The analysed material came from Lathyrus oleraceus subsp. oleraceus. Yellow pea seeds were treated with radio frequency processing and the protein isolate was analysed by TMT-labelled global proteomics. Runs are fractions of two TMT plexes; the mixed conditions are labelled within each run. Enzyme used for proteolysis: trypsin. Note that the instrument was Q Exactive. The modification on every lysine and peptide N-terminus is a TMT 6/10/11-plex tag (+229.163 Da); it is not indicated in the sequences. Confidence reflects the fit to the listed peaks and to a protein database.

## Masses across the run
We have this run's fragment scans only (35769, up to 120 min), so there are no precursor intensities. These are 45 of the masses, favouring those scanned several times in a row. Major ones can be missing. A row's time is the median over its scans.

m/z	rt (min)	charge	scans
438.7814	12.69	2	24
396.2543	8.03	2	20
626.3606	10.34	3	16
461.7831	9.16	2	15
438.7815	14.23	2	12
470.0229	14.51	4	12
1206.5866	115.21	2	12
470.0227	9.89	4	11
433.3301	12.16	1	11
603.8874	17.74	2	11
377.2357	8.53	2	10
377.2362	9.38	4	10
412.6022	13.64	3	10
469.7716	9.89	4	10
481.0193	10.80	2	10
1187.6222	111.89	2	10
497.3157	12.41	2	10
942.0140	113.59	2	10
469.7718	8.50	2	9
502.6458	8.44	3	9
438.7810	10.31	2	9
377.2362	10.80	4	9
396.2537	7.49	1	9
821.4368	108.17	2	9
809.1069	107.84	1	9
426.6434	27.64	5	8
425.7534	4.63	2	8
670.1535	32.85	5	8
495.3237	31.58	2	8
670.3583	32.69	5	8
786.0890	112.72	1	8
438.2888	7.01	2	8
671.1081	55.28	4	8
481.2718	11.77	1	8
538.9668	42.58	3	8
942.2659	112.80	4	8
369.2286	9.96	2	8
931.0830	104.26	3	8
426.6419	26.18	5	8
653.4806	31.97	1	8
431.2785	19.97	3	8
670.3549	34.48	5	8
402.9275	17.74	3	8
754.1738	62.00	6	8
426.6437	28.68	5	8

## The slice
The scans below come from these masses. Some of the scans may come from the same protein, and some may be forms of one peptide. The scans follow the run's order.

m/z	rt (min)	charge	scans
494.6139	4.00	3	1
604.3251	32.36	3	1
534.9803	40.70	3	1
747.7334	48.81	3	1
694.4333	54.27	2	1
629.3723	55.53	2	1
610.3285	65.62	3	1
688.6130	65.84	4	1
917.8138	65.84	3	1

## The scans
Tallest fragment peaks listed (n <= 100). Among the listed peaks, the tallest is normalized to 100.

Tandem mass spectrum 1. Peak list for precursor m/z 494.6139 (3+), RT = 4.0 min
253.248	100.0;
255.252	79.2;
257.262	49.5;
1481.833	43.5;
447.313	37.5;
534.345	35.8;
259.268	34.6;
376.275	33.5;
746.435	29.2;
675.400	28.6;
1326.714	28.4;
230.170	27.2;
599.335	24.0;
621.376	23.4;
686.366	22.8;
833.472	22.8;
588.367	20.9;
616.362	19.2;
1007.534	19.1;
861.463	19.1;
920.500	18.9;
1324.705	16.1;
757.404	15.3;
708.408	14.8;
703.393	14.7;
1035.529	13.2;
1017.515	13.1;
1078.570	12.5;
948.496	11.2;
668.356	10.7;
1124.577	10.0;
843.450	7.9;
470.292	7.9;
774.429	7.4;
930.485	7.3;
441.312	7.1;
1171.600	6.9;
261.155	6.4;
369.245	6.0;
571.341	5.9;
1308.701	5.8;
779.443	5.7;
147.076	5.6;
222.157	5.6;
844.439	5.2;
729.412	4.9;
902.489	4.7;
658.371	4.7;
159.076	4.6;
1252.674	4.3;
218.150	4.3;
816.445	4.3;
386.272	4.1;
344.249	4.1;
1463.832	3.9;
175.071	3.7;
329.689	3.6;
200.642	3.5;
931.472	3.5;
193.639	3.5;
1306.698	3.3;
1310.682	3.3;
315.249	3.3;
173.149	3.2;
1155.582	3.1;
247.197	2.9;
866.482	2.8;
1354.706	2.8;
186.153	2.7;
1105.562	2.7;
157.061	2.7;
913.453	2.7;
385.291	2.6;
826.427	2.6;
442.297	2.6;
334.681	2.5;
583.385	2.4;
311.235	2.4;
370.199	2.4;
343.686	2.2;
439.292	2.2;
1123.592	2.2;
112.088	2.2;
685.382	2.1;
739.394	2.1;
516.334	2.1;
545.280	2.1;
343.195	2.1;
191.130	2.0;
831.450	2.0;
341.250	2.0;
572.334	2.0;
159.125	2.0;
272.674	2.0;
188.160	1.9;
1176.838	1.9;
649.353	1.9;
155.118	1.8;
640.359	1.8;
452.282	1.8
Assigned peaks: 112.088 (imm. R-NH3) | 193.639 (b1^2+) | 230.170 (cleaved tag) | 343.195 (b4-H2O^2+) | 343.686 (b4-NH3^2+) | 376.275 (y1) | 386.272 (b1) | 447.313 (y2) | 470.292 (b2-NH3) | 516.334 (y3-H2O) | 534.345 (y3) | 588.367 (a3) | 599.335 (b3-NH3) | 616.362 (b3) | 621.376 (y4) | 675.400 (a4) | 685.382 (b4-H2O) | 686.366 (b4-NH3) | 703.393 (b4) | 708.408 (y5) | 746.435 (a5) | 757.404 (b5-NH3) | 774.429 (b5) | 779.443 (y6) | 833.472 (a6) | 843.450 (b6-H2O) | 844.439 (b6-NH3) | 861.463 (b6) | 866.482 (y7) | 920.500 (a7) | 930.485 (b7-H2O) | 931.472 (b7-NH3) | 948.496 (b7) | 1007.534 (a8) | 1017.515 (b8-H2O) | 1035.529 (b8) | 1481.833 (precursor)
Call: RTESASSSAK, probability 99%
Source protein: Histone H2A (KIW84_057232, A0A9D5AMI9)

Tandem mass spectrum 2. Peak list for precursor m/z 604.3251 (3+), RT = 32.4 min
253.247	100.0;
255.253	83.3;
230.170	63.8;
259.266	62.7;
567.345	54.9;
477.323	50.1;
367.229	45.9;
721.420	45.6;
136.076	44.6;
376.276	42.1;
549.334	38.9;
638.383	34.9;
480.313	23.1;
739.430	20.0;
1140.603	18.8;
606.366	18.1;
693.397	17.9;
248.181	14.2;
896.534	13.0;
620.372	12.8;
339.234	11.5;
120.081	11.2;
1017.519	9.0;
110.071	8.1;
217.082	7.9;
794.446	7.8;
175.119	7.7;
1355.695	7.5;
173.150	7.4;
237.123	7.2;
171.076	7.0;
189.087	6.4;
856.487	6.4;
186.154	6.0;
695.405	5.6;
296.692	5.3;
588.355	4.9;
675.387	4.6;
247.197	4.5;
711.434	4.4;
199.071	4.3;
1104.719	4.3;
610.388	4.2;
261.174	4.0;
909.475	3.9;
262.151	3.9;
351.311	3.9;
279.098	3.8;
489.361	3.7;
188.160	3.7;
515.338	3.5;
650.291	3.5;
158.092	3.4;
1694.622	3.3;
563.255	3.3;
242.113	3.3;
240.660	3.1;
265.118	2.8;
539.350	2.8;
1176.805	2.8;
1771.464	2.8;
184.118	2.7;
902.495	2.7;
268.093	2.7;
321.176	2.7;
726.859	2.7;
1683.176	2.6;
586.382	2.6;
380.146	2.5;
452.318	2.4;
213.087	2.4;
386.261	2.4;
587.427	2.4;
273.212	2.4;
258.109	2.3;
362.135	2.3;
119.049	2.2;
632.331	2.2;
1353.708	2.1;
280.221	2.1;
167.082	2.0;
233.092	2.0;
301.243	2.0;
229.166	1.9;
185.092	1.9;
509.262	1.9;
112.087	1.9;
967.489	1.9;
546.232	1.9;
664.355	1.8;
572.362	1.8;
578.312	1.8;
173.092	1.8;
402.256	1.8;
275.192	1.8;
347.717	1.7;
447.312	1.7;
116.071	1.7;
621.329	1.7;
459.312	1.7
Assigned peaks: 110.071 (imm. H) | 136.076 (imm. Y) | 171.076 (internal-TS-H2O) | 173.092 (internal-AT) | 184.118 (b1^2+) | 189.087 (internal-TS) | 199.071 (internal-DT-H2O) | 217.082 (internal-DT) | 230.170 (cleaved tag) | 237.123 (internal-TY-CO) | 240.660 (b2^2+) | 265.118 (internal-TY) | 279.098 (internal-YD) | 339.234 (a1) | 362.135 (internal-TYD-H2O) | 367.229 (b1) | 376.276 (y1) | 380.146 (internal-TYD) | 452.318 (a2) | 459.312 (y2-H2O) | 477.323 (y2) | 480.313 (b2) | 509.262 (b7^2+) | 539.350 (a3) | 549.334 (b3-H2O) | 567.345 (b3) | 588.355 (y3-H2O) | 606.366 (y3) | 610.388 (a4) | 620.372 (b4-H2O) | 638.383 (b4) | 675.387 (y4-H2O) | 693.397 (y4) | 711.434 (a5) | 721.420 (b5-H2O) | 739.430 (b5) | 794.446 (y5) | 902.495 (b6) | 909.475 (y6) | 1017.519 (b7)
Call: HLSATYDTSETK, probability 99%
Source protein: Class II aldolase/adducin N-terminal domain-containing protein (KIW84_056792, A0A9D4X1G3)

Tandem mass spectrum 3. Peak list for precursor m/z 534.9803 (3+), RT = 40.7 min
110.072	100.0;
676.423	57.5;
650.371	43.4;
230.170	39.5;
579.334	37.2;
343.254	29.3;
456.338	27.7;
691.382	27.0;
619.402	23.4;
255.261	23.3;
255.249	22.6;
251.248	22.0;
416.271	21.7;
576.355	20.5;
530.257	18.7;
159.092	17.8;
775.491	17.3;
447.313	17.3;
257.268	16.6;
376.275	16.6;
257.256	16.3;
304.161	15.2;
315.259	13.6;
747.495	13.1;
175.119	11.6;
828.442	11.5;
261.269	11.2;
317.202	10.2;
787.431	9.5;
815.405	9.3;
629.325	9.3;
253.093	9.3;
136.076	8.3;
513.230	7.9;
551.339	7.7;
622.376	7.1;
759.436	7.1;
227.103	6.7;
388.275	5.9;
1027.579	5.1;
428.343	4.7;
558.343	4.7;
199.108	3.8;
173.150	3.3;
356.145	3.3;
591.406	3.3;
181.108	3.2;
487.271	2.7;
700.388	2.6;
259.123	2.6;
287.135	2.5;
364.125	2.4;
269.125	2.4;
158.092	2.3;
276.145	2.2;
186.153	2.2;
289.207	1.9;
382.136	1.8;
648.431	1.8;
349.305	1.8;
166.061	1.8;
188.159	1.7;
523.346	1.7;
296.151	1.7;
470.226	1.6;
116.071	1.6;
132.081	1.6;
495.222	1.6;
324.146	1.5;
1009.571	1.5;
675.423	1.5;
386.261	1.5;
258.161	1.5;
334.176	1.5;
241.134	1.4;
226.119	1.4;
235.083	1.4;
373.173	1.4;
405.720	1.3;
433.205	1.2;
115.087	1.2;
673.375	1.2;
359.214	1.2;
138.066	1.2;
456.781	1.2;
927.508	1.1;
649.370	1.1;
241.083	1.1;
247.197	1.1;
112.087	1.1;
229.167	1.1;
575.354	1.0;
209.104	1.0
Assigned peaks: 110.072 (imm. H) | 136.076 (imm. Y) | 230.170 (cleaved tag) | 253.093 (internal-HD) | 315.259 (a1) | 334.176 (internal-IYG) | 343.254 (b1) | 364.125 (internal-HDE-H2O) | 376.275 (y1) | 382.136 (internal-HDE) | 405.720 (y5-H2O^2+) | 428.343 (a2) | 447.313 (y2) | 456.338 (b2) | 456.781 (b6^2+) | 558.343 (y3-H2O) | 576.355 (y3) | 591.406 (a3) | 619.402 (b3) | 648.431 (a4) | 673.375 (y4-H2O) | 676.423 (b4) | 691.382 (y4) | 747.495 (a5) | 775.491 (b5) | 828.442 (y5) | 927.508 (y6) | 1009.571 (b7-H2O) | 1027.579 (b7)
Call: IIYGVHDEAK, probability 99%
Source protein: Proteasome subunit alpha type (KIW84_012258, A0A9D5BHA0)
Probably co-isolated: SVYAHWVPEER [z=3] - 175.119 (y1) | 304.161 (y2) | 416.271 (b2) | 433.205 (y3) | 530.257 (y4) | 579.334 (b3) | 629.325 (y5) | 650.371 (b4) | 787.431 (b5) | 815.405 (y6)

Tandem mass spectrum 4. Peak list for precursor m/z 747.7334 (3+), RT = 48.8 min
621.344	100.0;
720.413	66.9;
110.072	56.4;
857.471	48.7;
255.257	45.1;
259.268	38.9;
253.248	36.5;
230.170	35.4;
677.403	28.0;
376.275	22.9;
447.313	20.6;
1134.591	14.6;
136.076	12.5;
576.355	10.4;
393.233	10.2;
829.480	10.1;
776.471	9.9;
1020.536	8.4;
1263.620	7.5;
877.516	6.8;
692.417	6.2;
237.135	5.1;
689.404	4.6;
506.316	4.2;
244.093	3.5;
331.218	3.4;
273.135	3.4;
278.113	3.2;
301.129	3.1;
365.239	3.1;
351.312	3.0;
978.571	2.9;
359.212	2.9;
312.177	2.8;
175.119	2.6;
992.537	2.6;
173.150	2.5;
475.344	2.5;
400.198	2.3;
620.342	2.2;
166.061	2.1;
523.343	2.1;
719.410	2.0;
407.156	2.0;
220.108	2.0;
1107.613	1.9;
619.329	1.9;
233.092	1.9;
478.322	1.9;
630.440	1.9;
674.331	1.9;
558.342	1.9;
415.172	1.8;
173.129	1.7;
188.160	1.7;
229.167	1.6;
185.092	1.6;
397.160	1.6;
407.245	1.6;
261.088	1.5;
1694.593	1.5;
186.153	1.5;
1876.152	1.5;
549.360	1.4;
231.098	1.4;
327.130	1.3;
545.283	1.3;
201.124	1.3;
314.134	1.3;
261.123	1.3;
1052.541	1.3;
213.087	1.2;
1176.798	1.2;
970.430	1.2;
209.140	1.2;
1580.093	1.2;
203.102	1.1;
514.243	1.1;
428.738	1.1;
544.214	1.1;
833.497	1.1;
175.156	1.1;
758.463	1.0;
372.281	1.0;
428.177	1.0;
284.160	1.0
Assigned peaks: 110.072 (imm. H) | 136.076 (imm. Y) | 173.129 (internal-TV-CO) | 185.092 (internal-TT-H2O) | 201.124 (internal-TV) | 203.102 (internal-TT) | 209.140 (internal-VH-CO) | 213.087 (internal-ET-H2O) | 230.170 (cleaved tag) | 231.098 (internal-ET) | 237.135 (internal-VH) | 244.093 (internal-NE) | 273.135 (internal-HY-CO) | 278.113 (internal-YN) | 301.129 (internal-HY) | 365.239 (a1) | 376.275 (y1) | 393.233 (b1) | 400.198 (internal-VHY) | 407.156 (internal-YNE) | 415.172 (internal-HYN) | 447.313 (y2) | 478.322 (a2) | 506.316 (b2) | 514.243 (internal-VHYN) | 544.214 (internal-HYNE) | 558.342 (y3-H2O) | 576.355 (y3) | 621.344 (b3) | 677.403 (y4) | 692.417 (a4) | 720.413 (b4) | 758.463 (y5-H2O) | 776.471 (y5) | 829.480 (a5) | 857.471 (b5) | 877.516 (y6) | 978.571 (y7) | 992.537 (a6) | 1020.536 (b6) | 1107.613 (y8) | 1263.620 (b8)
Call: YIDVHYNETTVTEAK, probability 99%
Source protein: Granule-bound starch synthase 1, chloroplastic/amyloplastic (Q43092)

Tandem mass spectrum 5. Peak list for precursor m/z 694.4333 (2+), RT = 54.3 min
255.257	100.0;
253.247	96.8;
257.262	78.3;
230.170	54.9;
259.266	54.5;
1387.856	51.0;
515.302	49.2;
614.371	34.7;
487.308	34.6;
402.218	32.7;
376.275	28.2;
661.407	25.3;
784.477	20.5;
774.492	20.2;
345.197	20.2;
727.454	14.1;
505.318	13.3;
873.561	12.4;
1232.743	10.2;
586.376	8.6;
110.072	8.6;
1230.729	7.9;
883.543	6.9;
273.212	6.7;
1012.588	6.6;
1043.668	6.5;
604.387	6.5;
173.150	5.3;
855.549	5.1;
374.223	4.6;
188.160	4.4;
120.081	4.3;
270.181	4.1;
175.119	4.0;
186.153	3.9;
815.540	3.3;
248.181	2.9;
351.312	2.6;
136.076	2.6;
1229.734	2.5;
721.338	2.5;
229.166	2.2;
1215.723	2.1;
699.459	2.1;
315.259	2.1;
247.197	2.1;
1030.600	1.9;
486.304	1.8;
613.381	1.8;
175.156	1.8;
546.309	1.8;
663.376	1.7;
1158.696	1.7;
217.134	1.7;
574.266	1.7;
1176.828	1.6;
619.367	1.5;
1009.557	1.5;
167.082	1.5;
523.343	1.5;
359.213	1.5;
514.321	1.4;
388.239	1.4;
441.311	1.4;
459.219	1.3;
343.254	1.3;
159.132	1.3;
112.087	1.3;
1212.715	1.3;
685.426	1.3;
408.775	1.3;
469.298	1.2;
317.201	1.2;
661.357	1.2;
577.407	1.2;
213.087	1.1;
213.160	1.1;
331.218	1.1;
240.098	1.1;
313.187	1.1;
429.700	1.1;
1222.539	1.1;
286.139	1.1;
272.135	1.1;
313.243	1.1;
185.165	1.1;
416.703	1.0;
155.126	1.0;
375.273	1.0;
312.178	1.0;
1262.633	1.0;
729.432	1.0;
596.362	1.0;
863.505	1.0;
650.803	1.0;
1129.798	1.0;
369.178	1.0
Assigned peaks: 230.170 (cleaved tag) | 270.181 (internal-GIV) | 286.139 (internal-GVE) | 317.201 (a1) | 345.197 (b1) | 374.223 (a2) | 376.275 (y1) | 402.218 (b2) | 487.308 (a3) | 505.318 (y2) | 515.302 (b3) | 586.376 (y3-H2O) | 596.362 (b4-H2O) | 604.387 (y3) | 614.371 (b4) | 661.407 (y4) | 685.426 (precursor-H2O^2+) | 699.459 (a5) | 727.454 (b5) | 774.492 (y5) | 784.477 (b6) | 855.549 (y6-H2O) | 873.561 (y6) | 883.543 (b7) | 1012.588 (b8) | 1043.668 (y8) | 1387.856 (precursor)
Call: DGIVLGVEK, probability 99%
Source protein: Proteasome subunit alpha type (KIW84_012258, A0A9D5BHA0)

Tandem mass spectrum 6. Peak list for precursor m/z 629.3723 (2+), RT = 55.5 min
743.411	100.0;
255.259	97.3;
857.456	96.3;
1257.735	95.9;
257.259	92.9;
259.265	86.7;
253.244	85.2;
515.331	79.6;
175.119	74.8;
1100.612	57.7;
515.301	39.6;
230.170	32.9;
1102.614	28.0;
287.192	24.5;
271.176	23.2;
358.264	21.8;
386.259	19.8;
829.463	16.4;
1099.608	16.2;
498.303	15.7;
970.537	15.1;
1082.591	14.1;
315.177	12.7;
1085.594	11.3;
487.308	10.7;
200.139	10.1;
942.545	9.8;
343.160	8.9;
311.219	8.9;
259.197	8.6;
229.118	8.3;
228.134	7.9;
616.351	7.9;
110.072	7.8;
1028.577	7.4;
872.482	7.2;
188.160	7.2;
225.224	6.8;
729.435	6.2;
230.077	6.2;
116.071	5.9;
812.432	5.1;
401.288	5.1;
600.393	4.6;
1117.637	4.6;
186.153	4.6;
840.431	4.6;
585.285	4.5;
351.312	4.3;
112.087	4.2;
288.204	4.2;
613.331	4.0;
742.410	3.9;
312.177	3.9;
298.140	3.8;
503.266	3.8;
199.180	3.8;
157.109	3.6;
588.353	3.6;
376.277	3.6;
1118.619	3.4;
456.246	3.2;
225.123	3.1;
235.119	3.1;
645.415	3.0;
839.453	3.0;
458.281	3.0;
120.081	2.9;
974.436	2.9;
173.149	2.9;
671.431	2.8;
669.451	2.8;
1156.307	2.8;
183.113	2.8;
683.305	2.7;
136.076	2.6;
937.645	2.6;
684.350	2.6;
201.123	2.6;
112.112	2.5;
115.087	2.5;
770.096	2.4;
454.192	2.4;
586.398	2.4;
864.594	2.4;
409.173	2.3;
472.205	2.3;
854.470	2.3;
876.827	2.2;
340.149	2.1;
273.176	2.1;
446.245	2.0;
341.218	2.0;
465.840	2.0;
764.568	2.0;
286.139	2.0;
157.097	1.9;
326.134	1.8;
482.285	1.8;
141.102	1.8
Assigned peaks: 112.087 (imm. R-NH3) | 157.109 (y1-H2O) | 175.119 (y1) | 230.170 (cleaved tag) | 259.197 (a1) | 271.176 (y2-NH3) | 287.192 (b1) | 288.204 (y2) | 341.218 (internal-NII) | 343.160 (internal-LDN) | 358.264 (a2) | 386.259 (b2) | 401.288 (y3) | 456.246 (internal-LDNI) | 472.205 (internal-ELDN) | 487.308 (a3) | 498.303 (y4-NH3) | 515.301 (b3) | 515.331 (y4) | 613.331 (y5-NH3) | 743.411 (b5) | 829.463 (a6) | 839.453 (b6-H2O) | 840.431 (b6-NH3) | 854.470 (y7-H2O) | 857.456 (b6) | 872.482 (y7) | 942.545 (a7) | 970.537 (b7) | 1257.735 (precursor)
Call: GVELDNIIR, probability 99%
Source protein: Granule-bound starch synthase 1, chloroplastic/amyloplastic (Q43092)

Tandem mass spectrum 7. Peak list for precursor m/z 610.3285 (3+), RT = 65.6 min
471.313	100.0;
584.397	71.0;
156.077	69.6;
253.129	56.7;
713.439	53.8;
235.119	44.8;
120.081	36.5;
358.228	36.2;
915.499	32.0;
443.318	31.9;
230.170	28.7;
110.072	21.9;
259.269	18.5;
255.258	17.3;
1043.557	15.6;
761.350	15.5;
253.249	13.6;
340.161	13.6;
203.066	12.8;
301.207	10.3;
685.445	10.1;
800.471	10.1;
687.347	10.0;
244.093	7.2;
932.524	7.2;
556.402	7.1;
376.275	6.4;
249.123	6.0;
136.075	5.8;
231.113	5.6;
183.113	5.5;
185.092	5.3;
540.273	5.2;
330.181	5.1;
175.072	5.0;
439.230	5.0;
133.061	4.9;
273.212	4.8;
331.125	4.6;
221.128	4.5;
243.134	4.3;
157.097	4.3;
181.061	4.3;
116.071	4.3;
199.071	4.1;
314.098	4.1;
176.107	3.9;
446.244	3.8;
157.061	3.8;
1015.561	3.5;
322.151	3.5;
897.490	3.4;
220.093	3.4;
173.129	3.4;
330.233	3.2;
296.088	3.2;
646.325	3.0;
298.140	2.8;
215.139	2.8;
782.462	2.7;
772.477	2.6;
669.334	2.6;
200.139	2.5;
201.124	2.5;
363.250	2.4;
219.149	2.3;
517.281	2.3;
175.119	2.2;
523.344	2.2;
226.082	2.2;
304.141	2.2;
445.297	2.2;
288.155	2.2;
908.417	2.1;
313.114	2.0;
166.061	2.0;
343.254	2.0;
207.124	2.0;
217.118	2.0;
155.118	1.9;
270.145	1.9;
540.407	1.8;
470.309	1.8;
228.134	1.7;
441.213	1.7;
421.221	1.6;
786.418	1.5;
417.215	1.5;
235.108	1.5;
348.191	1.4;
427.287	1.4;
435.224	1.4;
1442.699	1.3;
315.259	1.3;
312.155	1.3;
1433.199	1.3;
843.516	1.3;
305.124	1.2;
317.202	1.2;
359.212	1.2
Assigned peaks: 110.072 (imm. H) | 120.081 (imm. F) | 156.077 (y1) | 157.097 (internal-SP-CO) | 173.129 (internal-TV-CO) | 175.072 (internal-SD-CO) | 183.113 (internal-TV-H2O) | 185.092 (internal-SP) | 200.139 (internal-QV-CO) | 201.124 (internal-TV) | 203.066 (internal-SD) | 215.139 (internal-LE-CO) | 221.128 (internal-FT-CO) | 228.134 (internal-QV) | 230.170 (cleaved tag) | 231.113 (internal-FT-H2O) | 235.119 (y2-H2O) | 243.134 (internal-LE) | 244.093 (internal-DQ) | 249.123 (internal-FT) | 253.129 (y2) | 270.145 (internal-TVS-H2O) | 273.212 (a1) | 288.155 (internal-TVS) | 301.207 (b1) | 313.114 (internal-SDQ-H2O) | 322.151 (y3-H2O) | 330.181 (internal-VFT-H2O) | 330.233 (a2) | 331.125 (internal-SDQ) | 340.161 (y3) | 348.191 (internal-VFT) | 358.228 (b2) | 421.221 (y4-H2O) | 435.224 (internal-FTVS) | 439.230 (y4) | 443.318 (a3) | 471.313 (b3) | 540.273 (y5) | 556.402 (a4) | 584.397 (b4) | 669.334 (y6-H2O) | 685.445 (a5) | 687.347 (y6) | 713.439 (b5) | 772.477 (a6) | 782.462 (b6-H2O) | 786.418 (y7) | 800.471 (b6) | 897.490 (b7-H2O) | 915.499 (b7) | 1015.561 (a8) | 1043.557 (b8)
Call: AGILESDQVFTVSPH, probability 99%
Source protein: Granule-bound starch synthase 1, chloroplastic/amyloplastic (Q43092)

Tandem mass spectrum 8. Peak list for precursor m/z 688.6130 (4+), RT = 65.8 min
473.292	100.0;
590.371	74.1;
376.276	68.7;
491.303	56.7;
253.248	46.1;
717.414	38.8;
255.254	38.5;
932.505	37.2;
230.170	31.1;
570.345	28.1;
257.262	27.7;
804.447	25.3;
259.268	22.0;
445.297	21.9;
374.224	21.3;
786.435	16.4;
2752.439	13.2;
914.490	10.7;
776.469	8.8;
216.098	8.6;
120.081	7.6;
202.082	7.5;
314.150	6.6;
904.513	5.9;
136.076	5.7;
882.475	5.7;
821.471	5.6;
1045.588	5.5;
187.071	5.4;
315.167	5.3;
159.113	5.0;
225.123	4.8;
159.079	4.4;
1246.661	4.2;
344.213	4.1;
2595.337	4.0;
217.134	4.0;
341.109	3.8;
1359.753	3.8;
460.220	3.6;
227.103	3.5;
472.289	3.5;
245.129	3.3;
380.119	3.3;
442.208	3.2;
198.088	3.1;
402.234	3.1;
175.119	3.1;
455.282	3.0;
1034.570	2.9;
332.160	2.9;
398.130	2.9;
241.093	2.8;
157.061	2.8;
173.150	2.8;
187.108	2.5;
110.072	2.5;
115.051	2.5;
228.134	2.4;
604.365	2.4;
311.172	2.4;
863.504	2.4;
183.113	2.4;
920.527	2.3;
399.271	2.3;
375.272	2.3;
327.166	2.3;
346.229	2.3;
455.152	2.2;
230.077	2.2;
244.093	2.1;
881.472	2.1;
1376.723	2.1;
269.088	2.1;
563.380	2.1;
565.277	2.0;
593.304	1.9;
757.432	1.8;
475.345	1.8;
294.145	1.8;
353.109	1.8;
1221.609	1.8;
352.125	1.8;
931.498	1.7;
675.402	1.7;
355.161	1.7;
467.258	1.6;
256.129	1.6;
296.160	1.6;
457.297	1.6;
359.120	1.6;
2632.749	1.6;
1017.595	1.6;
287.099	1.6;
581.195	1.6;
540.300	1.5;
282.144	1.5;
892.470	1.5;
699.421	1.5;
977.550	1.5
Assigned peaks: 115.051 (internal-GG) | 120.081 (imm. F) | 159.113 (internal-SV-CO) | 187.071 (internal-GE) | 187.108 (internal-SV) | 198.088 (internal-SQ-H2O) | 202.082 (internal-SN) | 216.098 (internal-SQ) | 217.134 (internal-PF-CO) | 228.134 (internal-NL) | 230.077 (internal-GDG) | 230.170 (cleaved tag) | 244.093 (internal-GEG) | 245.129 (internal-PF) | 287.099 (internal-GDGG) | 314.150 (internal-PFS-H2O) | 315.167 (internal-ISN) | 332.160 (internal-PFS) | 346.229 (a2) | 359.120 (internal-GEGD) | 374.224 (b2) | 376.276 (y1) | 445.297 (a3) | 455.282 (b3-H2O) | 460.220 (internal-PFSQ) | 473.292 (b3) | 491.303 (y2) | 570.345 (b4) | 590.371 (y3) | 717.414 (b5) | 776.469 (y5) | 786.435 (b6-H2O) | 804.447 (b6) | 863.504 (y6) | 904.513 (a7) | 914.490 (b7-H2O) | 920.527 (y7) | 932.505 (b7) | 977.550 (y8) | 1017.595 (a8) | 1034.570 (y9) | 1045.588 (b8) | 1246.661 (b10) | 1359.753 (b11)
Call: GSVPFSQISNLGEGDGGGSSVVDK, probability 99%
Source protein: inositol-1,3,4-trisphosphate 5/6-kinase (KIW84_041840, A0A9D4XB81)

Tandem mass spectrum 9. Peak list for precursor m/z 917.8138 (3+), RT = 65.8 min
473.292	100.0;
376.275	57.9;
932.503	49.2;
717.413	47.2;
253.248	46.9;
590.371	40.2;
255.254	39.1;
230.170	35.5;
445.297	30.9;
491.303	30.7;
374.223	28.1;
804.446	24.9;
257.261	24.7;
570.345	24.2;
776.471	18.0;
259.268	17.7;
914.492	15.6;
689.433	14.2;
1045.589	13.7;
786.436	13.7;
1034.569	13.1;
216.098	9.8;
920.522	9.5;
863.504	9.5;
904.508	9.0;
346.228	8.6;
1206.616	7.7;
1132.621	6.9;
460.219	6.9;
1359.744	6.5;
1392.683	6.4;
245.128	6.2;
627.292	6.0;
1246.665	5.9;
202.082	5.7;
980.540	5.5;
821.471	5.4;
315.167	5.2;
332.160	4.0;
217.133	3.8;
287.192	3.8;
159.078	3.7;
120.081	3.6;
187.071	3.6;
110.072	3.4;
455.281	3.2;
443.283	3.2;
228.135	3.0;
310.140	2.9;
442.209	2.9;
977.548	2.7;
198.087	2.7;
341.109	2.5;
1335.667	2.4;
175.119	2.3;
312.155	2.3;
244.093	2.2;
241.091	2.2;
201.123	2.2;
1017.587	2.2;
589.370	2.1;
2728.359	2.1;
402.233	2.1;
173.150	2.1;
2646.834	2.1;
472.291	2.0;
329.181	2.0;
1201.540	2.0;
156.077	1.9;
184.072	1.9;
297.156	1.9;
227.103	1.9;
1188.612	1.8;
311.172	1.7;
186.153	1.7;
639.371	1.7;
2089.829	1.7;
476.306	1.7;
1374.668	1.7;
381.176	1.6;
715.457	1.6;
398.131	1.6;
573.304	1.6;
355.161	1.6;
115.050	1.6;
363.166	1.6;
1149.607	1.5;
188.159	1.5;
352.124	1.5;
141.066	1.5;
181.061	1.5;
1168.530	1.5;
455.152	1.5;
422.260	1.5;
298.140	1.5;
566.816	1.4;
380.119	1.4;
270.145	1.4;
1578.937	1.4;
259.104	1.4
Same neutral mass as scan 8, at another charge and at about the same time. Recurring here: that scan's y1, y2, y3, y5, y6, y7, y8 and y9.
Assigned peaks: 115.050 (internal-GG) | 120.081 (imm. F) | 159.078 (internal-GE-CO) | 184.072 (internal-SN-H2O) | 187.071 (internal-GE) | 198.087 (internal-SQ-H2O) | 201.123 (internal-IS) | 202.082 (internal-SN) | 216.098 (internal-SQ) | 217.133 (internal-PF-CO) | 228.135 (internal-NL) | 230.170 (cleaved tag) | 244.093 (internal-GEG) | 245.128 (internal-PF) | 259.104 (internal-GGGS) | 287.192 (b1) | 297.156 (internal-ISN-H2O) | 311.172 (internal-SQI-H2O) | 315.167 (internal-ISN) | 329.181 (internal-SQI) | 332.160 (internal-PFS) | 346.228 (a2) | 363.166 (internal-FSQ) | 374.223 (b2) | 376.275 (y1) | 445.297 (a3) | 455.281 (b3-H2O) | 460.219 (internal-PFSQ) | 473.292 (b3) | 491.303 (y2) | 570.345 (b4) | 573.304 (internal-PFSQI) | 590.371 (y3) | 689.433 (y4) | 717.413 (b5) | 776.471 (y5) | 786.436 (b6-H2O) | 804.446 (b6) | 863.504 (y6) | 904.508 (a7) | 914.492 (b7-H2O) | 920.522 (y7) | 932.503 (b7) | 977.548 (y8) | 1017.587 (a8) | 1034.569 (y9) | 1045.589 (b8) | 1132.621 (b9) | 1188.612 (y11-H2O) | 1206.616 (y11) | 1246.665 (b10) | 1335.667 (y12) | 1359.744 (b11) | 1374.668 (y13-H2O) | 1392.683 (y13)
Call: GSVPFSQISNLGEGDGGGSSVVDK, probability 99%
Source protein: inositol-1,3,4-trisphosphate 5/6-kinase (KIW84_041840, A0A9D4XB81)

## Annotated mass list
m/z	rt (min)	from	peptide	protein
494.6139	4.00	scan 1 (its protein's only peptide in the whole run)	RTESASSSAK	Histone H2A (A0A9D5AMI9) (rests on one peptide)
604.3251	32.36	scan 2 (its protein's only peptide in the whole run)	HLSATYDTSETK	Class II aldolase/adducin N-terminal domain-containing protein (A0A9D4X1G3) (rests on one peptide)
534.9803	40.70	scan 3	IIYGVHDEAK	Proteasome subunit alpha type (A0A9D5BHA0)
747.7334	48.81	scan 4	YIDVHYNETTVTEAK	Granule-bound starch synthase 1, chloroplastic/amyloplastic (Q43092)
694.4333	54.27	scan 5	DGIVLGVEK	Proteasome subunit alpha type (A0A9D5BHA0)
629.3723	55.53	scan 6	GVELDNIIR	Granule-bound starch synthase 1, chloroplastic/amyloplastic (Q43092)
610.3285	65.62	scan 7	AGILESDQVFTVSPH	Granule-bound starch synthase 1, chloroplastic/amyloplastic (Q43092)
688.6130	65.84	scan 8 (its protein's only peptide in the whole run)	GSVPFSQISNLGEGDGGGSSVVDK	inositol-1,3,4-trisphosphate 5/6-kinase (A0A9D4XB81) (rests on one peptide)
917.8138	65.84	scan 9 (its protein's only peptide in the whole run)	GSVPFSQISNLGEGDGGGSSVVDK	inositol-1,3,4-trisphosphate 5/6-kinase (A0A9D4XB81) (rests on one peptide)

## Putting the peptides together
- Scans 3 and 5: 2 peptides of Proteasome subunit alpha type (KIW84_012258, A0A9D5BHA0). These scans cover residues 67-75 and 219-228 of its 272 residues.
- Scans 4, 6 and 7: 3 peptides of Granule-bound starch synthase 1, chloroplastic/amyloplastic (Q43092). These scans cover residues 304-318, 330-338 and 361-375 of its 603 residues.